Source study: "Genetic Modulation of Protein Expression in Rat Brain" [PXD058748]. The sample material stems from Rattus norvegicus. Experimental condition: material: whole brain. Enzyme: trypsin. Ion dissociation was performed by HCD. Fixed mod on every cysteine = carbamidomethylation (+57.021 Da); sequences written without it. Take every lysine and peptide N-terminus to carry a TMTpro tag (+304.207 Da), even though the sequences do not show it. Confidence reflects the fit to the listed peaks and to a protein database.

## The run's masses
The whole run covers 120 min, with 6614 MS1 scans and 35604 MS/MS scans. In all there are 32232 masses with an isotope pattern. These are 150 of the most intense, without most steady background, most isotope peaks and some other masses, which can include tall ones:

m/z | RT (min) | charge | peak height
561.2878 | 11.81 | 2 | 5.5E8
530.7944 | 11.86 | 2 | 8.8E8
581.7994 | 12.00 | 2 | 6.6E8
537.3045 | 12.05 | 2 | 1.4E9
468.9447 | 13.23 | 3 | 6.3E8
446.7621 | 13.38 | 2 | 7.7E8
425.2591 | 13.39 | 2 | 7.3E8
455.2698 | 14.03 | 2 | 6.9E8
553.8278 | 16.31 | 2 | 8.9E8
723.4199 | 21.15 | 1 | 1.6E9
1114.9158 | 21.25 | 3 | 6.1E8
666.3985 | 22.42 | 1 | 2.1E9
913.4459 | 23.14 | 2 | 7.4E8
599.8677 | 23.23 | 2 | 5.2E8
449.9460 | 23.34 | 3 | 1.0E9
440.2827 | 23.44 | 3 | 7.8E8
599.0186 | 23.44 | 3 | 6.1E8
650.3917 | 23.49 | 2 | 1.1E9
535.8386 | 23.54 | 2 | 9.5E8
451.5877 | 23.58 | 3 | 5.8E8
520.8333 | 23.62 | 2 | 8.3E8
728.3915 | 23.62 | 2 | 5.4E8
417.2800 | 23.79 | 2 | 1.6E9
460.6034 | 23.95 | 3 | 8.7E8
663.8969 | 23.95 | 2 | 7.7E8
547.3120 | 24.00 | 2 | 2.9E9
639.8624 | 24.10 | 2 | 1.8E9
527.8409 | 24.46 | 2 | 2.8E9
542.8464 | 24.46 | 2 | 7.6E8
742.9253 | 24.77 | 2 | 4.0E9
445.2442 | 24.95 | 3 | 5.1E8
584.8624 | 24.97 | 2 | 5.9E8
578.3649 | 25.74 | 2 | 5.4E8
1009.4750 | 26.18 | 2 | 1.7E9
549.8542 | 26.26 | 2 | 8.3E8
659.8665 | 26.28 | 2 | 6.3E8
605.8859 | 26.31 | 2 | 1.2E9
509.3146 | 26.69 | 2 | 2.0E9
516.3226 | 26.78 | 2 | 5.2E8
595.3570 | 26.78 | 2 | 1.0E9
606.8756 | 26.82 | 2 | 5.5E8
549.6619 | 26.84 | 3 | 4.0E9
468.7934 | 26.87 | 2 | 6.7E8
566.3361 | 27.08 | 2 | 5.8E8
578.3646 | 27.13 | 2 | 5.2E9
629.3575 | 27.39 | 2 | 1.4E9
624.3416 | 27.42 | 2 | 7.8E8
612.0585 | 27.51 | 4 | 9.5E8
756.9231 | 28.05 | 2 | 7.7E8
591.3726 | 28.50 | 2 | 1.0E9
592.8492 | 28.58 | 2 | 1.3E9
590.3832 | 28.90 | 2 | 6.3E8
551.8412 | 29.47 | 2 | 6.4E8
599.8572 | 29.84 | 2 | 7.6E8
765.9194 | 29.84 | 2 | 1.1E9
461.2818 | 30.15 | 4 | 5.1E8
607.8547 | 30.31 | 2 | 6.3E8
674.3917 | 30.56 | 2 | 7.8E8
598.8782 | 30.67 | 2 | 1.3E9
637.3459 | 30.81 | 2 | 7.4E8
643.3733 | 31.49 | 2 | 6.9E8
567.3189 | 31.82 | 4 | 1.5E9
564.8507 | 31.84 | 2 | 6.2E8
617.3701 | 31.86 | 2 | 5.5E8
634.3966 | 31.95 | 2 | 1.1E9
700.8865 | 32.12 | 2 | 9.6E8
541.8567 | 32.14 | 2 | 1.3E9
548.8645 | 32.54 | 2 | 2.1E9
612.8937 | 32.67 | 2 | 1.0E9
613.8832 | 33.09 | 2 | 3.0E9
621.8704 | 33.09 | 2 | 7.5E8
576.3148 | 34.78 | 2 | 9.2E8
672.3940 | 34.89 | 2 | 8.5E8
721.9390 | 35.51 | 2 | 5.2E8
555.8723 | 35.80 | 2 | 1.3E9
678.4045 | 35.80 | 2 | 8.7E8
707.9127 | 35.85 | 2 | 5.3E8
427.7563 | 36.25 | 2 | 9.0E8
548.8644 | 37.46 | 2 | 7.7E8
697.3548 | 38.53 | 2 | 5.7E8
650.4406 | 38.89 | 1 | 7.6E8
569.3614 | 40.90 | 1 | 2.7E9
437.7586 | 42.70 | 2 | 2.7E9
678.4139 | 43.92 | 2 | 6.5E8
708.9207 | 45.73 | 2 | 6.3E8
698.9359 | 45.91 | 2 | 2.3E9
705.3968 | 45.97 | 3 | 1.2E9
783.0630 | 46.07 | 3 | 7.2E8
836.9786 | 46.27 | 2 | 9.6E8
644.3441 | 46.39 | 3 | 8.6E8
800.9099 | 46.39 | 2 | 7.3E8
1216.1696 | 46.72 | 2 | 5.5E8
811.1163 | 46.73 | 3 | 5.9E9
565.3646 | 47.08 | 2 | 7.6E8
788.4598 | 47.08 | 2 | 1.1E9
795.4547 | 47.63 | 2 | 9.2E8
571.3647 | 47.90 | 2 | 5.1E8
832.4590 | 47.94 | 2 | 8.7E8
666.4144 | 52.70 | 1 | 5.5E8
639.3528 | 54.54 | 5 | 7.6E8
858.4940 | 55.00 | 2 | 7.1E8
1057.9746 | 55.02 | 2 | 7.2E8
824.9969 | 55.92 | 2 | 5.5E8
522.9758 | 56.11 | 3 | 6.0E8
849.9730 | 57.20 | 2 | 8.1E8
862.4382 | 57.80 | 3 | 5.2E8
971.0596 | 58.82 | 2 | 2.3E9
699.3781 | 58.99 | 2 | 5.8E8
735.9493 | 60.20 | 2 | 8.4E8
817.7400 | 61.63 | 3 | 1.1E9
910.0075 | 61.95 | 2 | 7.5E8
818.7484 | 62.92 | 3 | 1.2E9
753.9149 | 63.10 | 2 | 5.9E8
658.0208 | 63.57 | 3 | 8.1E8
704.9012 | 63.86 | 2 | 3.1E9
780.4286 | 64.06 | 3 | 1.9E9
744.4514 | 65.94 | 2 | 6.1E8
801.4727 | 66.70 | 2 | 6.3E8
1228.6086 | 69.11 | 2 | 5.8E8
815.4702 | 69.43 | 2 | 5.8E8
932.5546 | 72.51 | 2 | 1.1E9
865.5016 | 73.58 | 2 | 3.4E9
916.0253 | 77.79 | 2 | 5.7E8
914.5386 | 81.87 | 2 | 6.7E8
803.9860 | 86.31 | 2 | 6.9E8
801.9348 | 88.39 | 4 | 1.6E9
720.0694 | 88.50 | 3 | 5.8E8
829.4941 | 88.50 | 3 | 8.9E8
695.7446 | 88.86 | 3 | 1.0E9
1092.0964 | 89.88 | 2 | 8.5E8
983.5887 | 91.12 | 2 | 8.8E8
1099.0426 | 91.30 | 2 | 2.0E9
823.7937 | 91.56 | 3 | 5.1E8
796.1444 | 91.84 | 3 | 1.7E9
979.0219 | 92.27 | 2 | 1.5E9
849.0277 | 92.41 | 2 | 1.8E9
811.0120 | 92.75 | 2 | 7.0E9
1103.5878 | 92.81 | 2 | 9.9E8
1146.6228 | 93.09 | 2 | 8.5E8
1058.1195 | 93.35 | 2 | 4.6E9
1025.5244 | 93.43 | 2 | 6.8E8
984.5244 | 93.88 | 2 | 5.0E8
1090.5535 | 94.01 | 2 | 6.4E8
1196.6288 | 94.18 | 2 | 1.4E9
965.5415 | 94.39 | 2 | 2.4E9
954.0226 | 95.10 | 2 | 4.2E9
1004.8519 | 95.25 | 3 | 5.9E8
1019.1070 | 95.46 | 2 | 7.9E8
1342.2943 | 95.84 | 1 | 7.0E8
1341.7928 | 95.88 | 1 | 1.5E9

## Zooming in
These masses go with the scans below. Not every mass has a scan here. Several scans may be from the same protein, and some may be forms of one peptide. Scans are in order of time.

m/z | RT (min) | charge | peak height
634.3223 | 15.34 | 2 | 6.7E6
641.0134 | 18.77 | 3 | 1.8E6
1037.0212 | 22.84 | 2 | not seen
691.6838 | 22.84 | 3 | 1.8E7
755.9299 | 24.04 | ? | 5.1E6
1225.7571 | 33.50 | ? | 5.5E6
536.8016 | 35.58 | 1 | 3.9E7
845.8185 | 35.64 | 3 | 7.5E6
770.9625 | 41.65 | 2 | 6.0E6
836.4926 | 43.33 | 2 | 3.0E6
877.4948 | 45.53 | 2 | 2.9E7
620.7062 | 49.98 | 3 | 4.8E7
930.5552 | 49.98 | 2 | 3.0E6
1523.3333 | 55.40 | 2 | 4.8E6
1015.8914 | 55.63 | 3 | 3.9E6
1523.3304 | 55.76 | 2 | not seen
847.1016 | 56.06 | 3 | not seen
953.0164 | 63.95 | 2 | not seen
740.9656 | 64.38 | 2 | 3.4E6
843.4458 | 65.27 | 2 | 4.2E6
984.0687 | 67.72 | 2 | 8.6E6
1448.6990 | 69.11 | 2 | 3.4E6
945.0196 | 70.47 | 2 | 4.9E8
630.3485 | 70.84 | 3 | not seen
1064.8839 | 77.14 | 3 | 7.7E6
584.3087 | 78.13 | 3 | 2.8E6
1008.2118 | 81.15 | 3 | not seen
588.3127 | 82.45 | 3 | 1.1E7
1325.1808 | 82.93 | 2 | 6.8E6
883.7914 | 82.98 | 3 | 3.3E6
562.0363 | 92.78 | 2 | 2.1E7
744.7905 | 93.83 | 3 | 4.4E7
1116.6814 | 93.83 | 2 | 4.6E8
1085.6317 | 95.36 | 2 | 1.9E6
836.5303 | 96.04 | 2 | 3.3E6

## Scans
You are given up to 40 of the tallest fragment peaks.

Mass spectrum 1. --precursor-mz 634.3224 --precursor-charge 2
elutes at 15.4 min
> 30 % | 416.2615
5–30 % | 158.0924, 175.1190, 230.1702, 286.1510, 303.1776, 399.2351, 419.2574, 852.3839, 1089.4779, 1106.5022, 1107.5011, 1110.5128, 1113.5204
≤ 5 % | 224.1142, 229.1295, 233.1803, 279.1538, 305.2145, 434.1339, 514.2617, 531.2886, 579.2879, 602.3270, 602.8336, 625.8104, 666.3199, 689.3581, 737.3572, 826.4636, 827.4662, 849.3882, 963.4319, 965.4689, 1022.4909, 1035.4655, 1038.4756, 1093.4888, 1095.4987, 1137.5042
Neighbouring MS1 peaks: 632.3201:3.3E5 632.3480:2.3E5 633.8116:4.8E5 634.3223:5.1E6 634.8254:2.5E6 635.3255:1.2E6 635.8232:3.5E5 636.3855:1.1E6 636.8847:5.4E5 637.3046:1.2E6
Hits:
1) NCSADLGAR [99%]
Protein: Plexin-B1 (Plxnb1, D3ZDX5)
Matched peaks:
* 416.2615 = y4+
* 852.3839 = b5+
* 175.1190 = y1+
* 286.1510 = y3-NH3+
* 158.0924 = y1-NH3+
* 419.2574 = b1+
* 399.2351 = y4-NH3+
* 303.1776 = y3+
* 229.1295 = y2-NH3+
* 514.2617 = y5-NH3+
* 689.3581 = y7+
* 434.1339 = internal CSAD
* 1022.4909 = b7+
* 305.2145 = cleaved tag
* 579.2879 = b2+
* 666.3199 = b3+
* 625.8104 = precursor-NH3++
* 531.2886 = y5+
* 849.3882 = y8+
* 965.4689 = b6+
* 737.3572 = b4+
* 602.3270 = y6+

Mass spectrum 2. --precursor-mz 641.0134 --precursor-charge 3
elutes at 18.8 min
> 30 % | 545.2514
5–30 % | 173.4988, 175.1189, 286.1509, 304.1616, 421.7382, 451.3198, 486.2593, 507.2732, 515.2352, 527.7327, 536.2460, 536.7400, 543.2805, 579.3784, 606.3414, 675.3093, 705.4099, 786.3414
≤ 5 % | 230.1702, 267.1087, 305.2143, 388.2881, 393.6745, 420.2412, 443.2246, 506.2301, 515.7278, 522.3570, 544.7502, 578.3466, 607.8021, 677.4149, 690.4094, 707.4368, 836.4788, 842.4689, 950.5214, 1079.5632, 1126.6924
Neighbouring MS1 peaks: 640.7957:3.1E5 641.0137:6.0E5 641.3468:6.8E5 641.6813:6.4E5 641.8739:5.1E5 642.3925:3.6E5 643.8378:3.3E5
Hits:
1) DSVVHENEQGAK [99%]
Protein: G protein-coupled receptor 101 (Gpr101, D4ABK4)
Matched peaks:
* 705.4099 = b4+
* 606.3414 = b3+
* 579.3784 = y3+
* 421.7382 = b5++
* 451.3198 = y1+
* 486.2593 = b6++
* 507.2732 = b2+
* 543.2805 = b7++
* 305.2143 = cleaved tag
* 420.2412 = b1+
* 578.3466 = a3+
* 677.4149 = a4+
* 707.4368 = y4+
* 607.8021 = b8++
* 522.3570 = y2+
* 950.5214 = y6+
* 842.4689 = b5+
* 1079.5632 = y7+
* 690.4094 = y4-NH3+
* 836.4788 = y5+

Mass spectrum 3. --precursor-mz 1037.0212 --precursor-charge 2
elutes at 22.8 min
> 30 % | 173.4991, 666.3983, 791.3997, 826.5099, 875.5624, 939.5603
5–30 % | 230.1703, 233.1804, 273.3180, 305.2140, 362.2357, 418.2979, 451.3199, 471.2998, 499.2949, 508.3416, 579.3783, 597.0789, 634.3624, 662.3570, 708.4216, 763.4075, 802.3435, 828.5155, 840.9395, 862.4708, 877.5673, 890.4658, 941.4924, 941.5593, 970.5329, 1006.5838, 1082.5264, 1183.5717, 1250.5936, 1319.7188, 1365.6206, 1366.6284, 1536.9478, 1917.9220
Hits:
1) GHYEVTGSDDEAGK [99%]
Protein: AHNAK nucleoprotein (Ahnak, A0ABK0LFP9)
Matched peaks:
* 791.3997 = b4+
* 499.2949 = b2+
* 890.4658 = b5+
* 508.3416 = y2+
* 362.2357 = b1+
* 662.3570 = b3+
* 1183.5717 = y9+
* 1082.5264 = y8+
* 634.3624 = a3+
* 451.3199 = y1+
* 471.2998 = a2+
* 579.3783 = y3+
* 708.4216 = y4+
* 763.4075 = a4+
* 862.4708 = a5+
* 305.2140 = cleaved tag
* 1250.5936 = b9+
* 1366.6284 = b10+ M+1
* 1365.6206 = b10+

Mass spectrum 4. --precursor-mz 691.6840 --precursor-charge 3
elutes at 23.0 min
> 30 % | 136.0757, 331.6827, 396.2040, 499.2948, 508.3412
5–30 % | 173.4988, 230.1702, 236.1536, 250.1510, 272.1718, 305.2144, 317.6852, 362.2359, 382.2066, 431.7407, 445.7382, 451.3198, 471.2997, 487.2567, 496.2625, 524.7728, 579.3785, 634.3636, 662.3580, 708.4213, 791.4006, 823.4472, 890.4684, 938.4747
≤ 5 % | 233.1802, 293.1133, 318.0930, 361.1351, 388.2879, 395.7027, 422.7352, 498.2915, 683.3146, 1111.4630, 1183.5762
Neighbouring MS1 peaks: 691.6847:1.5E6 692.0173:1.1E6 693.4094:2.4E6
The same neutral mass as scan 3, at another charge and at about the same time. The peaks in common include that scan's b3+, b4+, b5+, y1+, y2+, y3+, y4+ and y9+.
Hits:
1) GHYEVTGSDDEAGK [99%]
Protein: AHNAK nucleoprotein (Ahnak, A0ABK0LFP9)
Matched peaks:
* 396.2040 = b4++
* 499.2948 = b2+
* 508.3412 = y2+
* 331.6827 = b3++
* 136.0757 = imm(Y)
* 250.1510 = b2++
* 791.4006 = b4+
* 579.3785 = y3+
* 445.7382 = b5++
* 451.3198 = y1+
* 662.3580 = b3+
* 305.2144 = cleaved tag
* 487.2567 = b6-H2O++
* 362.2359 = b1+
* 471.2997 = a2+
* 708.4213 = y4+
* 890.4684 = b5+
* 524.7728 = b7++
* 823.4472 = y5+
* 938.4747 = y6+
* 496.2625 = b6++
* 634.3636 = a3+
* 293.1133 = internal YE
* 683.3146 = b10++
* 1183.5762 = y9+
* 318.0930 = internal SDD
* 361.1351 = internal TGSD

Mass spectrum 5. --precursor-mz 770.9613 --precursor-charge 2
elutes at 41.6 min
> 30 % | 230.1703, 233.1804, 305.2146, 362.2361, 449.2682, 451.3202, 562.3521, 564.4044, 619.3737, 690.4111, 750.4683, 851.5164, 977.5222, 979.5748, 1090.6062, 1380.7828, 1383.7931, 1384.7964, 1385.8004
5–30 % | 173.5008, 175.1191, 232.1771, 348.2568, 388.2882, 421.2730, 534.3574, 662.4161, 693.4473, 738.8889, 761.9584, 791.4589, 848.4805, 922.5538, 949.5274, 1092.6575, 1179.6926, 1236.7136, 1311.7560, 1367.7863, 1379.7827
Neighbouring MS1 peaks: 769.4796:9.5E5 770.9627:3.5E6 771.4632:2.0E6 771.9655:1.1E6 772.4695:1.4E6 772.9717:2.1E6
Hits:
1) GSLGATGELK [99%]
Protein: AHNAK nucleoprotein (Ahnak, A0ABK0LFP9)
Matched peaks:
* 451.3202 = y1+
* 977.5222 = b8+
* 564.4044 = y2+
* 449.2682 = b2+
* 690.4111 = b5+
* 619.3737 = b4+
* 305.2146 = cleaved tag
* 851.5164 = y5+
* 362.2361 = b1+
* 750.4683 = y4+
* 562.3521 = b3+
* 979.5748 = y7+
* 1090.6062 = b9+
* 791.4589 = b6+
* 534.3574 = a3+
* 922.5538 = y6+
* 848.4805 = b7+
* 662.4161 = a5+
* 693.4473 = y3+
* 421.2730 = a2+
* 1092.6575 = y8+
* 761.9584 = precursor-H2O++
* 1179.6926 = y9+
* 949.5274 = a8+

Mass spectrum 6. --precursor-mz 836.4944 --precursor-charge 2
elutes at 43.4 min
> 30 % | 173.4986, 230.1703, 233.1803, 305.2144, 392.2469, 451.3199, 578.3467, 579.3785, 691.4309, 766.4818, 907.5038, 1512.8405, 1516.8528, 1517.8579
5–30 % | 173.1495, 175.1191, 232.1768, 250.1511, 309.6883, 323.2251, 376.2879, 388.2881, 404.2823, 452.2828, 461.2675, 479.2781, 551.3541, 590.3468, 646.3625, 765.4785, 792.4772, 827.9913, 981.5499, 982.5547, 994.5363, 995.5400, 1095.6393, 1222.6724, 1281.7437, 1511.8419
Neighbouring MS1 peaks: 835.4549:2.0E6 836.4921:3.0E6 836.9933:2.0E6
Hits:
1) SSVITDSVQK [99%]
Protein: Similar to A-kinase anchor protein 11 (Protein kinase A-anchoring protein 11) (PRKA11) (A kinase anchor protein 220 kDa) (AKAP 220) (HAKAP220) (Akap11, A6HTX6)
Matched peaks:
* 451.3199 = y1+
* 305.2144 = cleaved tag
* 578.3467 = b3+
* 392.2469 = b1+
* 691.4309 = b4+
* 579.3785 = y2+
* 907.5038 = b6+
* 479.2781 = b2+
* 765.4785 = y4+
* 981.5499 = y6+
* 994.5363 = b7+
* 792.4772 = b5+
* 461.2675 = b2-H2O+

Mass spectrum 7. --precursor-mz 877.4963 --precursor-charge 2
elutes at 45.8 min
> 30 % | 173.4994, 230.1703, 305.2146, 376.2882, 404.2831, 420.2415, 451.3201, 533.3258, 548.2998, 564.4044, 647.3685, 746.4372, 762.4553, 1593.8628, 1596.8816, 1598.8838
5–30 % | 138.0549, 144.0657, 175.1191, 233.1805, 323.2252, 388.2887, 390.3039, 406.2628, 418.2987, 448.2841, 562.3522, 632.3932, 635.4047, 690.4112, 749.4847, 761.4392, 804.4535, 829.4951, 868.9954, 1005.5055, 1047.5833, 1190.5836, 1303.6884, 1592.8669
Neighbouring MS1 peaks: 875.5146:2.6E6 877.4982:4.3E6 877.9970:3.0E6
Hits:
1) VEVEEDGQLK [99%]
Protein: DnaJ heat shock protein family (Hsp40) member B2 (Dnajb2, A0A8I6A3U5)
Matched peaks:
* 451.3201 = y1+
* 305.2146 = cleaved tag
* 404.2831 = b1+
* 533.3258 = b2+
* 376.2882 = a1+
* 564.4044 = y2+
* 1005.5055 = b6+
* 749.4847 = y4+
* 632.3932 = b3+
* 1190.5836 = b8+
* 761.4392 = b4+

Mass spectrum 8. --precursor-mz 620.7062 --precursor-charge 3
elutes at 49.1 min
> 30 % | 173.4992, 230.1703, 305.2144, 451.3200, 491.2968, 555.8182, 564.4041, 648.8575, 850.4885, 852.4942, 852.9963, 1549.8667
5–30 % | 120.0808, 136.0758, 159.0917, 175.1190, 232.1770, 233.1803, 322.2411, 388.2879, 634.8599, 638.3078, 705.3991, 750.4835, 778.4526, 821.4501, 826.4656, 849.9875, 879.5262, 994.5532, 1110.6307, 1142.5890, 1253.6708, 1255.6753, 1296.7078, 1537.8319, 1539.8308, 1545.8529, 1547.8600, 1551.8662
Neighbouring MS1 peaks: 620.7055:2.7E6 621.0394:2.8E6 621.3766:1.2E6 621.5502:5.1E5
Hits:
1) KEDEWIK [99%]
Protein: Ubiquitin carboxyl-terminal hydrolase (Usp14, Q5U2N2)
Matched peaks:
* 451.3200 = y1+
* 491.2968 = b3++
* 305.2144 = cleaved tag
* 648.8575 = b5++
* 555.8182 = b4++
* 564.4041 = y2+
* 750.4835 = y3+
* 879.5262 = y4+
* 705.3991 = b6++
* 1296.7078 = b5+
* 994.5532 = y5+
* 159.0917 = imm(W)
* 1110.6307 = b4+

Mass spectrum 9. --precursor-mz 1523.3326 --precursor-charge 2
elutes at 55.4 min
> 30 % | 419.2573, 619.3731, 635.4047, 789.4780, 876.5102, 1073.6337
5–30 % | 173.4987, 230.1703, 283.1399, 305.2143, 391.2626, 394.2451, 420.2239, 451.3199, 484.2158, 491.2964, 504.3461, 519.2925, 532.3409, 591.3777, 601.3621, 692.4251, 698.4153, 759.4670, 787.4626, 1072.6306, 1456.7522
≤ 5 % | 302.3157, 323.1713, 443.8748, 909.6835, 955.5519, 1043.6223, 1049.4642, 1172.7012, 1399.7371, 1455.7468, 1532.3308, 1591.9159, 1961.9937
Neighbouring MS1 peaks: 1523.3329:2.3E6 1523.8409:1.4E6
Hits:
1) NLSPAPANSNQGPPPQVPVSPGPSK [99%]
Protein: Endoplasmic reticulum junction formation protein lunapark (Lnpk, A6HMC2)
Matched peaks:
* 789.4780 = y5+
* 619.3731 = b3+
* 876.5102 = y6+
* 419.2573 = b1+
* 635.4047 = y3+
* 1072.6306 = y8+
* 787.4626 = b5+
* 451.3199 = y1+
* 532.3409 = b2+
* 519.2925 = internal PPPQV
* 692.4251 = y4+
* 420.2239 = internal PPPQ
* 759.4670 = a5+
* 504.3461 = a2+
* 391.2626 = a1+
* 591.3777 = a3+
* 305.2143 = cleaved tag
* 601.3621 = b3-H2O+
* 698.4153 = b4-H2O+
* 1456.7522 = b12+ M+1
* 283.1399 = internal PAN
* 484.2158 = internal PANSN
* 1455.7468 = b12+
* 955.5519 = b7+
* 323.1713 = internal PPQ

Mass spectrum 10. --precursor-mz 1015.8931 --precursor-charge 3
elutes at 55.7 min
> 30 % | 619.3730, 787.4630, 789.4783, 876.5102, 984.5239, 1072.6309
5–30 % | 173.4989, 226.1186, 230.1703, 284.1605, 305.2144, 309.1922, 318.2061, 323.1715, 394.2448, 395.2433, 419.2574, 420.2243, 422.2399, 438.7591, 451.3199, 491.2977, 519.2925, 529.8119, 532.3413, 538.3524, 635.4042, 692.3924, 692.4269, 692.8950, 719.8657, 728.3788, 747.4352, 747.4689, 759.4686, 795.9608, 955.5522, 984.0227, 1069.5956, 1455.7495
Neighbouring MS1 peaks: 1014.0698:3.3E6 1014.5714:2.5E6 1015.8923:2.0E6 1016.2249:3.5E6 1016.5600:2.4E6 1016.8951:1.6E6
The same neutral mass as scan 9, in a different charge state and at about the same time. Shared peaks include scan 9's b7+, b12+, y1+, y3+, y4+, y5+, y6+ and y8+.
Hits:
1) NLSPAPANSNQGPPPQVPVSPGPSK [99%]
Protein: Endoplasmic reticulum junction formation protein lunapark (Lnpk, A6HMC2)
Matched peaks:
* 789.4783 = y5+
* 787.4630 = b5+
* 1072.6309 = y8+
* 619.3730 = b3+
* 876.5102 = y6+
* 519.2925 = internal PPPQV
* 420.2243 = internal PPPQ
* 451.3199 = y1+
* 635.4042 = y3+
* 395.2433 = y5++
* 532.3413 = b2+
* 692.4269 = y4+
* 419.2574 = b1+
* 747.4352 = y12++
* 323.1715 = internal PPQ
* 422.2399 = internal PPQV
* 226.1186 = internal PQ
* 795.9608 = y13++
* 318.2061 = y3++
* 955.5522 = b7+
* 305.2144 = cleaved tag
* 1455.7495 = b12+
* 1069.5956 = b8+
* 759.4686 = a5+
* 438.7591 = y6++
* 284.1605 = internal PVS
* 538.3524 = y2+

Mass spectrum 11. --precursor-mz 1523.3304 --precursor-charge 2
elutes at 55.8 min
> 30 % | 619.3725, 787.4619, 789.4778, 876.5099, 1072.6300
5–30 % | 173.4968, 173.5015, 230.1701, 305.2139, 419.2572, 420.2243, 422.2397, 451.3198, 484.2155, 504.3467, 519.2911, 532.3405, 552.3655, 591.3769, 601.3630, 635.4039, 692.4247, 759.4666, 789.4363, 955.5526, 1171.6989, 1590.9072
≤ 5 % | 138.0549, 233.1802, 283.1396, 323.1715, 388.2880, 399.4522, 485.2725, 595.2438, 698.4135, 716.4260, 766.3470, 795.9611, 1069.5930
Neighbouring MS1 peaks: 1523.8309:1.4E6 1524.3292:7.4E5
Same precursor as scan 9 and at about the same time. The peaks in common include that scan's b5+, b7+, y1+, y3+, y4+, y5+, y6+ and y8+.
Hits:
1) NLSPAPANSNQGPPPQVPVSPGPSK [99%]
Protein: Endoplasmic reticulum junction formation protein lunapark (Lnpk, A6HMC2)
Matched peaks:
* 789.4778 = y5+
* 1072.6300 = y8+
* 787.4619 = b5+
* 876.5099 = y6+
* 619.3725 = b3+
* 635.4039 = y3+
* 451.3198 = y1+
* 692.4247 = y4+
* 419.2572 = b1+
* 532.3405 = b2+
* 759.4666 = a5+
* 519.2911 = internal PPPQV
* 601.3630 = b3-H2O+
* 955.5526 = b7+
* 1171.6989 = y9+
* 305.2139 = cleaved tag
* 422.2397 = internal PPQV
* 591.3769 = a3+
* 420.2243 = internal PPPQ
* 504.3467 = a2+
* 1590.9072 = y13+
* 484.2155 = internal PANSN
* 795.9611 = y13++
* 1069.5930 = b8+
* 283.1396 = internal PAN
* 716.4260 = b4+
* 323.1715 = internal PPQ
* 698.4135 = b4-H2O+

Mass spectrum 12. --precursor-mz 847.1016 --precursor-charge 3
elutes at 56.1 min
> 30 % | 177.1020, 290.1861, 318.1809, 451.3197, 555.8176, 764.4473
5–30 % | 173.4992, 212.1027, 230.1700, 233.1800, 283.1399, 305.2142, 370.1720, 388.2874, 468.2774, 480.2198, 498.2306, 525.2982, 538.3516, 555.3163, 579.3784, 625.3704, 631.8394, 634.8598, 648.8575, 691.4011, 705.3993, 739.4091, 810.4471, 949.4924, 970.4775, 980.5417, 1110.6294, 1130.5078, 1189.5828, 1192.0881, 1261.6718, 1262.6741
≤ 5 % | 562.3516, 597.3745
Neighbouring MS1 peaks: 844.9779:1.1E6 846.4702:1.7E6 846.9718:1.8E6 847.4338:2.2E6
Hits:
1) KEEDWICCACQK [99%]
Protein: Myelin-associated oligodendrocyte basic protein (Mobp, Q63327)
Matched peaks:
* 555.8176 = b4++
* 451.3197 = y1+
* 648.8575 = b5++
* 305.2142 = cleaved tag
* 739.4091 = y3+
* 705.3993 = b6++
* 1130.5078 = y6+
* 579.3784 = y2+
* 810.4471 = y4+
* 970.4775 = y5+
* 1110.6294 = b4+
* 562.3516 = y2-NH3+

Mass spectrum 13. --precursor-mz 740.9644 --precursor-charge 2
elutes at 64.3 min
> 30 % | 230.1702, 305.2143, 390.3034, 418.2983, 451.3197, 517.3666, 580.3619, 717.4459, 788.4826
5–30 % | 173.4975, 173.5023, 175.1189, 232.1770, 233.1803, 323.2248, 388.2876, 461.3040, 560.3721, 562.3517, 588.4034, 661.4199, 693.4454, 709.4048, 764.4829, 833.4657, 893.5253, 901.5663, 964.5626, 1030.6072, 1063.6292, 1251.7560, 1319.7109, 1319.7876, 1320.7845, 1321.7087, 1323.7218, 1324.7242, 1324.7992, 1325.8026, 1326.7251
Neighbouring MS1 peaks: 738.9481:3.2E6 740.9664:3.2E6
Hits:
1) IVAEAIEK [99%]
Protein: Similar to A-kinase anchor protein 11 (Protein kinase A-anchoring protein 11) (PRKA11) (A kinase anchor protein 220 kDa) (AKAP 220) (HAKAP220) (Akap11, A6HTX6)
Matched peaks:
* 418.2983 = b1+
* 451.3197 = y1+
* 305.2143 = cleaved tag
* 517.3666 = b2+
* 788.4826 = b5+
* 390.3034 = a1+
* 717.4459 = b4+
* 580.3619 = y2+
* 901.5663 = b6+
* 588.4034 = b3+
* 764.4829 = y4+
* 1063.6292 = y7+
* 964.5626 = y6+
* 693.4454 = y3+
* 1030.6072 = b7+
* 562.3517 = y2-H2O+
* 893.5253 = y5+

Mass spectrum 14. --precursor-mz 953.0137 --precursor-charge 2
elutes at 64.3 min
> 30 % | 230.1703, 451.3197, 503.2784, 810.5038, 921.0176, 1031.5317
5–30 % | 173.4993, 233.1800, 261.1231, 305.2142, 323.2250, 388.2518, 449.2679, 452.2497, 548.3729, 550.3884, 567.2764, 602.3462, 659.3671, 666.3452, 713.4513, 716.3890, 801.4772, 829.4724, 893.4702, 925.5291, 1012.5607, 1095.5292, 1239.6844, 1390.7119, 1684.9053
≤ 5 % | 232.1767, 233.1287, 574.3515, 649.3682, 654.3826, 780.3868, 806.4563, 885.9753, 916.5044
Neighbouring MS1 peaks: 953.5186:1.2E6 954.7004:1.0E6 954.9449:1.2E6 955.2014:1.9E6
Hits:
1) M(+15.99)DVGGLSDPYVK [99%]
Protein: Synaptotagmin-1 (Syt1, P21707) (or a close relative)
Matched peaks:
* 810.5038 = y4+
* 451.3197 = y1+
* 1031.5317 = b8-CH4SO+
* 921.0176 = precursor-CH4SO++
* 503.2784 = b2-CH4SO+
* 550.3884 = y2+
* 305.2142 = cleaved tag
* 567.2764 = b2+
* 1095.5292 = b8+
* 829.4724 = b6-CH4SO+
* 925.5291 = y5+
* 659.3671 = b4-CH4SO+
* 716.3890 = b5-CH4SO+
* 602.3462 = b3-CH4SO+
* 1012.5607 = y6+
* 666.3452 = b3+
* 452.2497 = b1+
* 1390.7119 = b11-CH4SO+
* 1239.6844 = y9+
* 713.4513 = y3+
* 261.1231 = internal PY
* 893.4702 = b6+
* 780.3868 = b5+
* 233.1287 = internal PY-CO
* 916.5044 = b7-CH4SO+

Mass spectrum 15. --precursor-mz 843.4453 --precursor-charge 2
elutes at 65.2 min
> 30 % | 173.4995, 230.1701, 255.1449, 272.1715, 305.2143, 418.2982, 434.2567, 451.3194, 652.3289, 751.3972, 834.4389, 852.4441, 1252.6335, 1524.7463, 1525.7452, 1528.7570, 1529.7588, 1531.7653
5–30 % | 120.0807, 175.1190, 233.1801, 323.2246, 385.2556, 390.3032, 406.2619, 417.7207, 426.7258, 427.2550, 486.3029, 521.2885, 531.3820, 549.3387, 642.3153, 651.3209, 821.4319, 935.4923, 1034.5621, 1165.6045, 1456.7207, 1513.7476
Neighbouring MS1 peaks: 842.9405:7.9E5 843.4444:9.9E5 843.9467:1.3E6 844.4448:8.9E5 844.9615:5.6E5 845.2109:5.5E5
Hits:
1) ESMVTFSNTLPR [99%]
Protein: Phospholipid phosphatase-related protein type 4 (Plppr4, Q7TMB7)
Matched peaks:
* 255.1449 = y2-NH3+
* 434.2567 = b1+
* 1252.6335 = y11+
* 272.1715 = y2+
* 305.2143 = cleaved tag
* 652.3289 = b3+
* 751.3972 = b4+
* 834.4389 = y7+
* 852.4441 = b5+
* 521.2885 = b2+
* 406.2619 = a1+
* 175.1190 = y1+
* 935.4923 = y8+
* 385.2556 = y3+
* 120.0807 = imm(F)
* 1034.5621 = y9+
* 1165.6045 = y10+
* 486.3029 = y4+

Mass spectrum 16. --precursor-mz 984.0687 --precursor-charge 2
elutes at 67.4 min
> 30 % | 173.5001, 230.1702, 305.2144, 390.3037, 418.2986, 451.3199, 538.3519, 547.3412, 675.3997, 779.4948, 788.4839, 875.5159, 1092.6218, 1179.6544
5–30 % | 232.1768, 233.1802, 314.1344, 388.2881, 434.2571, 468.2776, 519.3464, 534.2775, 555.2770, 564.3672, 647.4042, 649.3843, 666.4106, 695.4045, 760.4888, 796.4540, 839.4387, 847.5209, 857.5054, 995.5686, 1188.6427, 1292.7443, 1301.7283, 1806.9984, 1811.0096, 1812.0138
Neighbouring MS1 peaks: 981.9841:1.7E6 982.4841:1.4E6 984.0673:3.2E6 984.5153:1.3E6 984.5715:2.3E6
Hits:
1) LEQLSPSELQSK [99%]
Protein: Selenoprotein O (Selenoo, B2GVA1)
Matched peaks:
* 1092.6218 = y7+
* 675.3997 = b3+
* 875.5159 = b5+
* 418.2986 = b1+
* 538.3519 = y2+
* 547.3412 = b2+
* 788.4839 = b4+
* 305.2144 = cleaved tag
* 451.3199 = y1+
* 1179.6544 = y8+
* 390.3037 = a1+
* 779.4948 = y4+
* 666.4106 = y3+
* 1188.6427 = b8+
* 647.4042 = a3+
* 857.5054 = b5-H2O+
* 760.4888 = a4+
* 649.3843 = y3-NH3+
* 1301.7283 = b9+
* 847.5209 = a5+
* 1292.7443 = y9+
* 995.5686 = y6+
* 555.2770 = internal PSELQ
* 314.1344 = internal PSE
* 519.3464 = a2+

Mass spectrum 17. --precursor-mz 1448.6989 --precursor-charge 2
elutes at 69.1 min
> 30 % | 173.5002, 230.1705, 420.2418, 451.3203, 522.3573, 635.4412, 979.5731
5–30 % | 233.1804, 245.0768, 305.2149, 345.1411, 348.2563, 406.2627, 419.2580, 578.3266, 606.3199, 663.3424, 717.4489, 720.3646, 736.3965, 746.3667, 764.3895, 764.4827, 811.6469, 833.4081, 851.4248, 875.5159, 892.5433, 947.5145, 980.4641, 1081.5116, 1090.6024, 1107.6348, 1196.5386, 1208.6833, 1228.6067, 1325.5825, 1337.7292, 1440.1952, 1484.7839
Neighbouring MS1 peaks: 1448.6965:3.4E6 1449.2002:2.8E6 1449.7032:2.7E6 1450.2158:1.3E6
Hits:
1) DWGTSETDESFETQSQELAK [99%]
Protein: Rab11 family-interacting protein 5 (Rab11fip5, A0A0G2K1W1)
Matched peaks:
* 420.2418 = b1+
* 451.3203 = y1+
* 522.3573 = y2+
* 635.4412 = y3+
* 979.5731 = y6+
* 663.3424 = b3+
* 305.2149 = cleaved tag
* 1196.5386 = b8+
* 764.4827 = y4+
* 764.3895 = b4+
* 606.3199 = b2+
* 980.4641 = b6+
* 851.4248 = b5+
* 1325.5825 = b9+
* 578.3266 = a2+
* 1208.6833 = y8+
* 1107.6348 = y7+
* 1081.5116 = b7+
* 736.3965 = a4+
* 1090.6024 = y7-NH3+
* 892.5433 = y5+
* 1440.1952 = precursor-NH3++
* 345.1411 = internal SQE
* 833.4081 = b5-H2O+
* 875.5159 = y5-NH3+
* 1337.7292 = y9+
* 1484.7839 = y10+
* 245.0768 = internal DE

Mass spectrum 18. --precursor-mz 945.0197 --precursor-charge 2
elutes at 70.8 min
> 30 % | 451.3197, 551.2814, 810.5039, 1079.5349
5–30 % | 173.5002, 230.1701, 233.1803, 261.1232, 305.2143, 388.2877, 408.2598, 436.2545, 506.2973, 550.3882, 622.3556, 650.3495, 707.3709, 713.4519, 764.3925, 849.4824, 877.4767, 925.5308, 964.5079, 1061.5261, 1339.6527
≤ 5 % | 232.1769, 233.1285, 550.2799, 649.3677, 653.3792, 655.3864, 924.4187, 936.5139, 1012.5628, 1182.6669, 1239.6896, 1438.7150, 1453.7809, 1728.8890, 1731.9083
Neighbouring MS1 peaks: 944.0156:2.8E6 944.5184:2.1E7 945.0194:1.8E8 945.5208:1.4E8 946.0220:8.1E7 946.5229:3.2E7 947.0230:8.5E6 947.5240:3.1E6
Against scan 14, this peptide measures about 15.99 Da lighter. Recurring here: scan 14's y1+, y2+, y3+, y4+, y5+, y6+ and y9+. Shifted by that mass: that scan's b1+ to 436.2545, b2+ to 551.2814, b3+ to 650.3495, b5+ to 764.3925, b6+ to 877.4767.
Hits:
1) MDVGGLSDPYVK [99%]
Protein: Synaptotagmin-1 (Syt1, P21707) (or a close relative)
Matched peaks:
* 810.5039 = y4+
* 1079.5349 = b8+
* 551.2814 = b2+
* 451.3197 = y1+
* 550.3882 = y2+
* 764.3925 = b5+
* 436.2545 = b1+
* 650.3495 = b3+
* 305.2143 = cleaved tag
* 877.4767 = b6+
* 707.3709 = b4+
* 261.1232 = internal PY
* 964.5079 = b7+
* 849.4824 = a6+
* 408.2598 = a1+
* 925.5308 = y5+
* 713.4519 = y3+
* 1339.6527 = b10+
* 1061.5261 = b8-H2O+
* 622.3556 = a3+
* 1239.6896 = y9+
* 1012.5628 = y6+
* 233.1285 = internal PY-CO
* 936.5139 = precursor-NH3++
* 1438.7150 = b11+
* 1182.6669 = y8+
* 1453.7809 = y11+

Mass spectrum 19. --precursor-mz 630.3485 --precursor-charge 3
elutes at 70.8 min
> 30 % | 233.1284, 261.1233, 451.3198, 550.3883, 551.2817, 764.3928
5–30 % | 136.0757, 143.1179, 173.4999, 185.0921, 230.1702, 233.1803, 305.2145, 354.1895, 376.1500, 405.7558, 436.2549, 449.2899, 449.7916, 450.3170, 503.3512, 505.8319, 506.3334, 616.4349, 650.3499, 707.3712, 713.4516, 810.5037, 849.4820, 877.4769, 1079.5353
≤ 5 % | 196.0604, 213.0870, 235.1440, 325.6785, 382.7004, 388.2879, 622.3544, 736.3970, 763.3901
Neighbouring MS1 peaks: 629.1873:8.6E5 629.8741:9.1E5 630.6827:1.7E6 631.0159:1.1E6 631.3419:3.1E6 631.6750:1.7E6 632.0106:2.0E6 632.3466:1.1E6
The same neutral mass as scan 18, at another charge and at about the same time. Recurring here: that scan's b4+, b5+, b6+, b8+, y1+, y2+, y3+ and y4+.
Hits:
1) MDVGGLSDPYVK [99%]
Protein: Synaptotagmin-1 (Syt1, P21707) (or a close relative)
Matched peaks:
* 451.3198 = y1+
* 764.3928 = b5+
* 550.3883 = y2+
* 551.2817 = b2+
* 233.1284 = internal PY-CO
* 261.1233 = internal PY
* 810.5037 = y4+
* 713.4516 = y3+
* 1079.5353 = b8+
* 650.3499 = b3+
* 707.3712 = b4+
* 136.0757 = imm(Y)
* 305.2145 = cleaved tag
* 436.2549 = b1+
* 877.4769 = b6+
* 405.7558 = y4++
* 849.4820 = a6+
* 376.1500 = internal DPY
* 185.0921 = internal DP-CO
* 213.0870 = internal DP
* 736.3970 = a5+
* 622.3544 = a3+

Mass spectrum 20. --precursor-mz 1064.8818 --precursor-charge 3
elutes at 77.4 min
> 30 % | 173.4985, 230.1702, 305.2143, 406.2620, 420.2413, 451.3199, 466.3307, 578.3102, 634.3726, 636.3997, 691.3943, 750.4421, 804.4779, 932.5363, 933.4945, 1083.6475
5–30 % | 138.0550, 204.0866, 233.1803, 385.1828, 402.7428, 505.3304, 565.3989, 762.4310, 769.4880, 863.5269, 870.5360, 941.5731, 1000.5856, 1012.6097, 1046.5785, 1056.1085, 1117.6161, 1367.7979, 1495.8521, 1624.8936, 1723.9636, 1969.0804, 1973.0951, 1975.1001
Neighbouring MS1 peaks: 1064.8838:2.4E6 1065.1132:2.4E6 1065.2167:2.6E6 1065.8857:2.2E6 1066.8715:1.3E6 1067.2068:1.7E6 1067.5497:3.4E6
Hits:
1) DSALIQMADGNQSQLAMNHLNGQK [90%]
Protein: Polypyrimidine tract-binding protein 2 (Ptbp2, Q66H20)
Matched peaks:
* 691.3943 = b4+
* 804.4779 = b5+
* 578.3102 = b3+
* 932.5363 = b6+
* 451.3199 = y1+
* 750.4421 = y4+
* 305.2143 = cleaved tag
* 420.2413 = b1+
* 636.3997 = y3+
* 863.5269 = y5+
* 1000.5856 = y6+

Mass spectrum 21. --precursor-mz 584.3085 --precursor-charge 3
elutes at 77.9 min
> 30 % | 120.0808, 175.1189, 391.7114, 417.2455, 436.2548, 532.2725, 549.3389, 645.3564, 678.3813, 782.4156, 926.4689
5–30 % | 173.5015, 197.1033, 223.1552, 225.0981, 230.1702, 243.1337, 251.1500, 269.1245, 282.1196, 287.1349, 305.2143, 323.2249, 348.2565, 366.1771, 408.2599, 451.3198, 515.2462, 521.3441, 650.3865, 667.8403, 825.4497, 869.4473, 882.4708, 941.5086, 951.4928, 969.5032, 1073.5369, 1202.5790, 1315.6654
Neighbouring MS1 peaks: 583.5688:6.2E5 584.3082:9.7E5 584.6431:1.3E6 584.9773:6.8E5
Hits:
1) MLEFGSHLDLER [99%]
Protein: Inward rectifier potassium channel 4 (Kcnj4, P52190)
Matched peaks:
* 678.3813 = b3+
* 645.3564 = y5+
* 417.2455 = y3+
* 436.2548 = b1+
* 120.0808 = imm(F)
* 175.1189 = y1+
* 532.2725 = y4+
* 549.3389 = b2+
* 391.7114 = y6++
* 926.4689 = y8+
* 782.4156 = y6+
* 1073.5369 = y9+
* 969.5032 = b6+
* 882.4708 = b5+
* 1202.5790 = y10+
* 951.4928 = b6-H2O+
* 408.2599 = a1+
* 225.0981 = internal SH
* 869.4473 = y7+
* 1315.6654 = y11+
* 305.2143 = cleaved tag
* 223.1552 = internal HL-CO
* 650.3865 = a3+
* 667.8403 = b9++
* 243.1337 = internal LE
* 282.1196 = internal GSH
* 825.4497 = b4+
* 251.1500 = internal HL
* 521.3441 = a2+
* 941.5086 = a6+
* 366.1771 = internal HLD
* 287.1349 = y2-NH3+
* 197.1033 = internal SH-CO
* 515.2462 = y4-NH3+

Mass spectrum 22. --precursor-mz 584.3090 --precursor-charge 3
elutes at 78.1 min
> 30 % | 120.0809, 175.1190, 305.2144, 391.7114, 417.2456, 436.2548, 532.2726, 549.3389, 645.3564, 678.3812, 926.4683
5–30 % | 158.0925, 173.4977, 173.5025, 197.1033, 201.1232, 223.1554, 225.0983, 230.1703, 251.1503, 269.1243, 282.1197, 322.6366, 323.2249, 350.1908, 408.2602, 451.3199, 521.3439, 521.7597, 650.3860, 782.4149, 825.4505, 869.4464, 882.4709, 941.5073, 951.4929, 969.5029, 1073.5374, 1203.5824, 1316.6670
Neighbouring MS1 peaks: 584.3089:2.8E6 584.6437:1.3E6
Same precursor as scan 21 and at about the same time. Recurring here: that scan's y3+, y4+, y5+, y6+, y6++, y7+, y8+ and y9+.
Hits:
1) MLEFGSHLDLER [99%]
Protein: Inward rectifier potassium channel 4 (Kcnj4, P52190)
Matched peaks:
* 436.2548 = b1+
* 678.3812 = b3+
* 417.2456 = y3+
* 645.3564 = y5+
* 175.1190 = y1+
* 120.0809 = imm(F)
* 549.3389 = b2+
* 532.2726 = y4+
* 391.7114 = y6++
* 926.4683 = y8+
* 305.2144 = cleaved tag
* 782.4149 = y6+
* 1073.5374 = y9+
* 882.4709 = b5+
* 969.5029 = b6+
* 869.4464 = y7+
* 225.0983 = internal SH
* 408.2602 = a1+
* 223.1554 = internal HL-CO
* 251.1503 = internal HL
* 650.3860 = a3+
* 158.0925 = y1-NH3+
* 951.4929 = b6-H2O+
* 197.1033 = internal SH-CO
* 825.4505 = b4+
* 941.5073 = a6+
* 1316.6670 = b9-H2O+
* 521.3439 = a2+
* 282.1197 = internal GSH

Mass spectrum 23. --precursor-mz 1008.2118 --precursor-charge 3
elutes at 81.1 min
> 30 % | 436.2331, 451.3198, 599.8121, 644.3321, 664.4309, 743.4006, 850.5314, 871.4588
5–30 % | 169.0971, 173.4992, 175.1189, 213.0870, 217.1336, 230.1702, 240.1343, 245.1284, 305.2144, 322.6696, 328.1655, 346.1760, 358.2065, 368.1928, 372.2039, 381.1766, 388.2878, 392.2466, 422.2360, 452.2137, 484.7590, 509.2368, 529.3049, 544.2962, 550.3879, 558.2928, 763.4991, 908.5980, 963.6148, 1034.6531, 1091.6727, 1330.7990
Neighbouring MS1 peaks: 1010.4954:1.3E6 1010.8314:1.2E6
Hits:
1) SHDVQPFTYTPDPAAGALSVNVK [99%]
Protein: Nuclear factor of activated T-cells 5 (Nfat5, D3ZGB1)
Matched peaks:
* 871.4588 = b5+
* 451.3198 = y1+
* 436.2331 = b5++
* 664.4309 = y3+
* 644.3321 = b3+
* 743.4006 = b4+
* 850.5314 = y5+
* 599.8121 = b8-H2O++
* 322.6696 = b3++
* 328.1655 = internal PFT-H2O
* 763.4991 = y4+
* 372.2039 = b4++
* 305.2144 = cleaved tag
* 368.1928 = internal PAAGA
* 550.3879 = y2+
* 213.0870 = internal PD
* 217.1336 = internal PF-CO
* 346.1760 = internal PFT
* 1091.6727 = y8+
* 1330.7990 = y11+
* 963.6148 = y6+
* 381.1766 = internal PDPA
* 484.7590 = b6++
* 245.1284 = internal PF
* 392.2466 = b1+
* 452.2137 = internal PDPAA
* 529.3049 = b2+
* 240.1343 = internal PAA
* 558.2928 = b7++
* 509.2368 = internal PFTY
* 1034.6531 = y7+
* 169.0971 = internal PA

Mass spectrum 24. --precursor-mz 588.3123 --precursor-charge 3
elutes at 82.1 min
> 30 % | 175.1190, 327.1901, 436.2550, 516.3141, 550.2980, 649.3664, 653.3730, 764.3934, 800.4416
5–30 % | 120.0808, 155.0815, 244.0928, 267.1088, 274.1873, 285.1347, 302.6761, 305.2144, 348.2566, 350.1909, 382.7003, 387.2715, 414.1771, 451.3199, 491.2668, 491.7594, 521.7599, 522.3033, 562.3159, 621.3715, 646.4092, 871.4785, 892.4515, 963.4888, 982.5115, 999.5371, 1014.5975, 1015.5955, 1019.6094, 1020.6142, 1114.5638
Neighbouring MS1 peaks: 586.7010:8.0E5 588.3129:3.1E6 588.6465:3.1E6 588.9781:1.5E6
Hits:
1) MNVDQAFHELVR [99%]
Protein: RCG40097 (Rras2, F7ESH4)
Matched peaks:
* 550.2980 = b2+
* 175.1190 = y1+
* 653.3730 = y5+
* 516.3141 = y4+
* 436.2550 = b1+
* 764.3934 = b4+
* 327.1901 = y5++
* 800.4416 = y6+
* 649.3664 = b3+
* 387.2715 = y3+
* 871.4785 = y7+
* 120.0808 = imm(F)
* 999.5371 = y8+
* 892.4515 = b5+
* 1114.5638 = y9+
* 267.1088 = internal HE
* 285.1347 = internal FH
* 963.4888 = b6+
* 305.2144 = cleaved tag
* 244.0928 = internal DQ
* 982.5115 = y8-NH3+
* 274.1873 = y2+
* 414.1771 = internal FHE
* 621.3715 = a3+
* 491.7594 = y8-NH3++
* 491.2668 = y8-H2O++
* 522.3033 = a2+

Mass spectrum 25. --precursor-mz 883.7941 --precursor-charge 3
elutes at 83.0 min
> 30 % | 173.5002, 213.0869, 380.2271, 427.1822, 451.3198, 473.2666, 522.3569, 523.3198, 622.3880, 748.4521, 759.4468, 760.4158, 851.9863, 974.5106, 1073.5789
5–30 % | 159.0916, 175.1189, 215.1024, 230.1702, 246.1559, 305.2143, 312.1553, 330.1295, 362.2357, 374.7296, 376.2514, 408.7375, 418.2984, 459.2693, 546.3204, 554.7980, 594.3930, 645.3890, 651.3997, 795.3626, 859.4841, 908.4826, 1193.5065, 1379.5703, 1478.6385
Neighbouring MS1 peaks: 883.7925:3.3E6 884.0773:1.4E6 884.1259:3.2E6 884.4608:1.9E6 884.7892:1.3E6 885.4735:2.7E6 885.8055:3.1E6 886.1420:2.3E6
Hits:
1) GPSVDVDVPDVDLECPEAK [99%]
Protein: AHNAK nucleoprotein (Ahnak, A0ABK0LFP9)
Matched peaks:
* 974.5106 = b7+
* 748.4521 = y4+
* 427.1822 = internal DVPD
* 451.3198 = y1+
* 760.4158 = b5+
* 522.3569 = y2+
* 1073.5789 = b8+
* 645.3890 = b4+
* 305.2143 = cleaved tag
* 312.1553 = internal DVP
* 908.4826 = y5+
* 362.2357 = b1+
* 546.3204 = b3+
* 374.7296 = y4++
* 651.3997 = y3+
* 330.1295 = internal DVD
* 859.4841 = b6+

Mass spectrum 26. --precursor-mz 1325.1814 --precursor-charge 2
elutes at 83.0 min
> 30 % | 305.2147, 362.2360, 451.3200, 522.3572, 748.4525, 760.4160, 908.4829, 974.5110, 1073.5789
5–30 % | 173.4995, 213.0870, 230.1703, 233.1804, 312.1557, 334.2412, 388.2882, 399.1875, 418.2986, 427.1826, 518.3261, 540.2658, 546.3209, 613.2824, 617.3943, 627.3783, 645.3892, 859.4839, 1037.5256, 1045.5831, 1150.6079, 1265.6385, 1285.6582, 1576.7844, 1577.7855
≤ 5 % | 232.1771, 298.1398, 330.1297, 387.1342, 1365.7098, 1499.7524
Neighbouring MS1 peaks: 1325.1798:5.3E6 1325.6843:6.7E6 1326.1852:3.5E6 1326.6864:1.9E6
The same neutral mass as scan 25, in a different charge state and at about the same time. Shared peaks include scan 25's b5+, b6+, b7+, b8+, y1+, y2+, y4+ and y5+.
Hits:
1) GPSVDVDVPDVDLECPEAK [99%]
Protein: AHNAK nucleoprotein (Ahnak, A0ABK0LFP9)
Matched peaks:
* 974.5110 = b7+
* 748.4525 = y4+
* 760.4160 = b5+
* 451.3200 = y1+
* 362.2360 = b1+
* 522.3572 = y2+
* 1073.5789 = b8+
* 908.4829 = y5+
* 305.2147 = cleaved tag
* 645.3892 = b4+
* 546.3209 = b3+
* 617.3943 = a4+
* 859.4839 = b6+
* 1577.7855 = y11+ M+1
* 427.1826 = internal DVPD
* 1045.5831 = a8+
* 1150.6079 = y7+
* 1576.7844 = y11+
* 627.3783 = b4-H2O+
* 518.3261 = a3+
* 1285.6582 = b10+
* 399.1875 = internal PSVD
* 1037.5256 = y6+
* 213.0870 = internal PD
* 1265.6385 = y8+
* 334.2412 = a1+
* 613.2824 = internal PSVDVD
* 312.1557 = internal DVP
* 540.2658 = internal PDVDL
* 298.1398 = internal PEA
* 387.1342 = internal ECP
* 330.1297 = internal DVD
* 1499.7524 = b12+

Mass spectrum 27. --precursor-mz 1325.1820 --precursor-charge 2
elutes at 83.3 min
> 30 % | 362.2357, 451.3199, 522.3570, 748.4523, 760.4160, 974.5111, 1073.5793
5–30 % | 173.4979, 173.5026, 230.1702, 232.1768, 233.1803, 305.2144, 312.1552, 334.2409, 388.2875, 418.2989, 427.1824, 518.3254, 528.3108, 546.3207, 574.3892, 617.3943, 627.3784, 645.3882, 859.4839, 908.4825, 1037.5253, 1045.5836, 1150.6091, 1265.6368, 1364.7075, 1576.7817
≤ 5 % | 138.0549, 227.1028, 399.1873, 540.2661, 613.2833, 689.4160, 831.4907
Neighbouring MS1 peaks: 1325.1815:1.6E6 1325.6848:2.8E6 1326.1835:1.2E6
Same precursor as scan 26 and at about the same time. The peaks in common include scan 26's y1+, y2+, y4+, y5+, y6+, y7+, y8+ and y11+.
Hits:
1) GPSVDVDVPDVDLECPEAK [99%]
Protein: AHNAK nucleoprotein (Ahnak, A0ABK0LFP9)
Matched peaks:
* 974.5111 = b7+
* 748.4523 = y4+
* 760.4160 = b5+
* 451.3199 = y1+
* 362.2357 = b1+
* 1073.5793 = b8+
* 522.3570 = y2+
* 908.4825 = y5+
* 305.2144 = cleaved tag
* 546.3207 = b3+
* 645.3882 = b4+
* 1150.6091 = y7+
* 617.3943 = a4+
* 427.1824 = internal DVPD
* 859.4839 = b6+
* 1576.7817 = y11+
* 1037.5253 = y6+
* 1265.6368 = y8+
* 1045.5836 = a8+
* 1364.7075 = y9+
* 334.2409 = a1+
* 627.3784 = b4-H2O+
* 312.1552 = internal DVP
* 518.3254 = a3+
* 528.3108 = b3-H2O+
* 399.1873 = internal PSVD
* 613.2833 = internal PSVDVD
* 831.4907 = a6+
* 540.2661 = internal PDVDL
* 227.1028 = internal PE

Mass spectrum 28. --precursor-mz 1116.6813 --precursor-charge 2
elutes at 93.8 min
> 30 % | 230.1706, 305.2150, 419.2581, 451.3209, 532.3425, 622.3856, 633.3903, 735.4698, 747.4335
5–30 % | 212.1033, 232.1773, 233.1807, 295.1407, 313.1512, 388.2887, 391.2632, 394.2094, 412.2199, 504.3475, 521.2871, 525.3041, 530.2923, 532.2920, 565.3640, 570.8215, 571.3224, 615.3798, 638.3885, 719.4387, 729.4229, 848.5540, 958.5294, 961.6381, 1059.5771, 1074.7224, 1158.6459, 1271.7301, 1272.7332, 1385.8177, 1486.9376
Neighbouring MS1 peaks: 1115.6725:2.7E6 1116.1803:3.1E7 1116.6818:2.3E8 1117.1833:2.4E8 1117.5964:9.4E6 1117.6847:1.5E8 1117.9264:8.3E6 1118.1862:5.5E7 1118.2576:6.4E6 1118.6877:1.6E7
Hits:
1) NLTNPNTVIILIGNK [99%]
Protein: Ras-related protein Rab-14 (Rab14, P61107)
Matched peaks:
* 419.2581 = b1+
* 747.4335 = b4+
* 622.3856 = y3+
* 532.3425 = b2+
* 305.2150 = cleaved tag
* 451.3209 = y1+
* 633.3903 = b3+
* 735.4698 = y4+
* 848.5540 = y5+
* 504.3475 = a2+
* 565.3640 = y2+
* 295.1407 = internal TNP-H2O
* 313.1512 = internal TNP
* 1272.7332 = b9+ M+1
* 212.1033 = internal NP
* 961.6381 = y6+
* 525.3041 = internal PNTVI
* 412.2199 = internal PNTV
* 719.4387 = a4+
* 1158.6459 = b8+
* 391.2632 = a1+
* 1271.7301 = b9+
* 729.4229 = b4-H2O+
* 1059.5771 = b7+
* 1074.7224 = y7+
* 638.3885 = internal PNTVII
* 615.3798 = b3-H2O+
* 958.5294 = b6+

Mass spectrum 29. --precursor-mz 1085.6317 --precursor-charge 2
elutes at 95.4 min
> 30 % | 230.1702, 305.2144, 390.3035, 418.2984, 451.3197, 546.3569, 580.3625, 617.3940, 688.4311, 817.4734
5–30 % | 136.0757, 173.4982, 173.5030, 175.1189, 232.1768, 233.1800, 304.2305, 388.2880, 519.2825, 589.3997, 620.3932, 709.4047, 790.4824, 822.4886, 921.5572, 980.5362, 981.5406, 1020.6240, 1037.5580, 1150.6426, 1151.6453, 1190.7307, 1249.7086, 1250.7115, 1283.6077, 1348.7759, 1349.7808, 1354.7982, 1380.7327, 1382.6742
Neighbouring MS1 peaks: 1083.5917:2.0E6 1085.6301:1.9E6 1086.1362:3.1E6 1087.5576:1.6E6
Hits:
1) IQAAEYGLVVLEEK [99%]
Protein: BICD cargo adaptor 1 (Bicd1, A0A8I5ZKI9)
Matched peaks:
* 418.2984 = b1+
* 305.2144 = cleaved tag
* 451.3197 = y1+
* 390.3035 = a1+
* 546.3569 = b2+
* 817.4734 = b5+
* 617.3940 = b3+
* 580.3625 = y2+
* 688.4311 = b4+
* 822.4886 = y4+
* 1037.5580 = b7+
* 1151.6453 = b8+ M+1
* 709.4047 = y3+
* 1150.6426 = b8+
* 921.5572 = y5+
* 1250.7115 = b9+ M+1
* 981.5406 = b6+ M+1
* 1249.7086 = b9+
* 980.5362 = b6+
* 1020.6240 = y6+
* 1190.7307 = y8+
* 136.0757 = imm(Y)
* 589.3997 = a3+
* 1348.7759 = b10+

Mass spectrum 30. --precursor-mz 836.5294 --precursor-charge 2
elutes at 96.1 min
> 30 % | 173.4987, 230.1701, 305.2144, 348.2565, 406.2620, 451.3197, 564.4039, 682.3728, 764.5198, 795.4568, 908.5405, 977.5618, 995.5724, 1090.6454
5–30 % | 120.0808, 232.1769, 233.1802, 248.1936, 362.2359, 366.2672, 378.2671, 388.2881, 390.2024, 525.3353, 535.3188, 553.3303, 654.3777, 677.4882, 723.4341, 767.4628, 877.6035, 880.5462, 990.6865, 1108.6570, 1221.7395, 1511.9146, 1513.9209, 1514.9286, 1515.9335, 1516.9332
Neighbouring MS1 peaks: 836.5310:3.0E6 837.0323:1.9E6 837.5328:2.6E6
Hits:
1) TFELISIIK [99%]
Protein: Receptor-type tyrosine-protein phosphatase zeta (Ptprz1, Q62656)
Matched peaks:
* 451.3197 = y1+
* 795.4568 = b4+
* 682.3728 = b3+
* 564.4039 = y2+
* 908.5405 = b5+
* 764.5198 = y4+
* 995.5724 = b6+
* 305.2144 = cleaved tag
* 406.2620 = b1+
* 1090.6454 = b7-H2O+
* 977.5618 = b6-H2O+
* 677.4882 = y3+
* 553.3303 = b2+
* 767.4628 = a4+
* 654.3777 = a3+
* 877.6035 = y5+
* 990.6865 = y6+
* 1221.7395 = b8+
* 390.2024 = internal FEL
* 525.3353 = a2+
* 880.5462 = a5+
* 378.2671 = a1+
* 1108.6570 = b7+
* 535.3188 = b2-H2O+
* 120.0808 = imm(F)

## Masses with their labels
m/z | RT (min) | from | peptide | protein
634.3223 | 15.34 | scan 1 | NCSADLGAR | Plxnb1
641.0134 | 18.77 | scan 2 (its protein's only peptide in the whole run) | DSVVHENEQGAK | Gpr101 (rests on one peptide)
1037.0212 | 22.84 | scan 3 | GHYEVTGSDDEAGK | Ahnak
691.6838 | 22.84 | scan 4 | GHYEVTGSDDEAGK | Ahnak
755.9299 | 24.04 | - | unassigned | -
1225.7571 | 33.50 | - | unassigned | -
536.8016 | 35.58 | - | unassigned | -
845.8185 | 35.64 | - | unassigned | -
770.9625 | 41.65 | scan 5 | GSLGATGELK | Ahnak
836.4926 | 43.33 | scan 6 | SSVITDSVQK | Akap11
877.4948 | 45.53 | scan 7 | VEVEEDGQLK | Dnajb2
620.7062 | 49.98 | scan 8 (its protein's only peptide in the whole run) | KEDEWIK | Usp14 (rests on one peptide)
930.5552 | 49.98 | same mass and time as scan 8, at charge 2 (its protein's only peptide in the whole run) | KEDEWIK | Usp14 (rests on one peptide)
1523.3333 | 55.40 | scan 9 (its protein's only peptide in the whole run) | NLSPAPANSNQGPPPQVPVSPGPSK | Lnpk (rests on one peptide)
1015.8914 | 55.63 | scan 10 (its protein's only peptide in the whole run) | NLSPAPANSNQGPPPQVPVSPGPSK | Lnpk (rests on one peptide)
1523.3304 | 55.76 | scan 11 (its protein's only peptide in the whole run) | NLSPAPANSNQGPPPQVPVSPGPSK | Lnpk (rests on one peptide)
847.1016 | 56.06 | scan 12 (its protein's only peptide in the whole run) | KEEDWICCACQK | Mobp (rests on one peptide)
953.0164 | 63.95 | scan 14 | M(+15.99)DVGGLSDPYVK | Syt1 (or a close relative)
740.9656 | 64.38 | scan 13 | IVAEAIEK | Akap11
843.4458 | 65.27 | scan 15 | ESMVTFSNTLPR | Plppr4
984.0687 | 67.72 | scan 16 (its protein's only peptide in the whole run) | LEQLSPSELQSK | Selenoo (rests on one peptide)
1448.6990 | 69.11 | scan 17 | DWGTSETDESFETQSQELAK | Rab11fip5
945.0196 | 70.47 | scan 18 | MDVGGLSDPYVK | Syt1 (or a close relative)
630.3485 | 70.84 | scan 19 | MDVGGLSDPYVK | Syt1 (or a close relative)
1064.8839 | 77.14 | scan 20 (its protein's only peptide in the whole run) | DSALIQMADGNQSQLAMNHLNGQK | Ptbp2 (rests on one peptide)
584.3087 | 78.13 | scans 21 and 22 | MLEFGSHLDLER | Kcnj4
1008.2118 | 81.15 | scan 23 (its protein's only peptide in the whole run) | SHDVQPFTYTPDPAAGALSVNVK | Nfat5 (rests on one peptide)
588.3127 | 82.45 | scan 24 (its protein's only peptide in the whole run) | MNVDQAFHELVR | Rras2 (rests on one peptide)
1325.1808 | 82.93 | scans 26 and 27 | GPSVDVDVPDVDLECPEAK | Ahnak
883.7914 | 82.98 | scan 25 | GPSVDVDVPDVDLECPEAK | Ahnak
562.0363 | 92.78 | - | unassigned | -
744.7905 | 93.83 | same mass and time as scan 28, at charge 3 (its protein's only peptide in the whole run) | NLTNPNTVIILIGNK | Rab14 (rests on one peptide)
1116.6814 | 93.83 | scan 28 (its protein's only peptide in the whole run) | NLTNPNTVIILIGNK | Rab14 (rests on one peptide)
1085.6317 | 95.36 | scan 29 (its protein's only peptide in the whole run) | IQAAEYGLVVLEEK | Bicd1 (rests on one peptide)
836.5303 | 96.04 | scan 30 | TFELISIIK | Ptprz1

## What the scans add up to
- Scans 3, 4, 5, 25, 26 and 27: 3 peptides of AHNAK nucleoprotein (Ahnak, A0ABK0LFP9). These scans cover residues 2028-2046, 5265-5274 and 5622-5635 of its 5678 residues.
- Scans 6 and 13: 2 peptides of Similar to A-kinase anchor protein 11 (Protein kinase A-anchoring protein 11) (PRKA11) (A kinase anchor protein 220 kDa) (AKAP 220) (HAKAP220) (Akap11, A6HTX6). These scans cover residues 538-547 and 1633-1640 of its 1892 residues.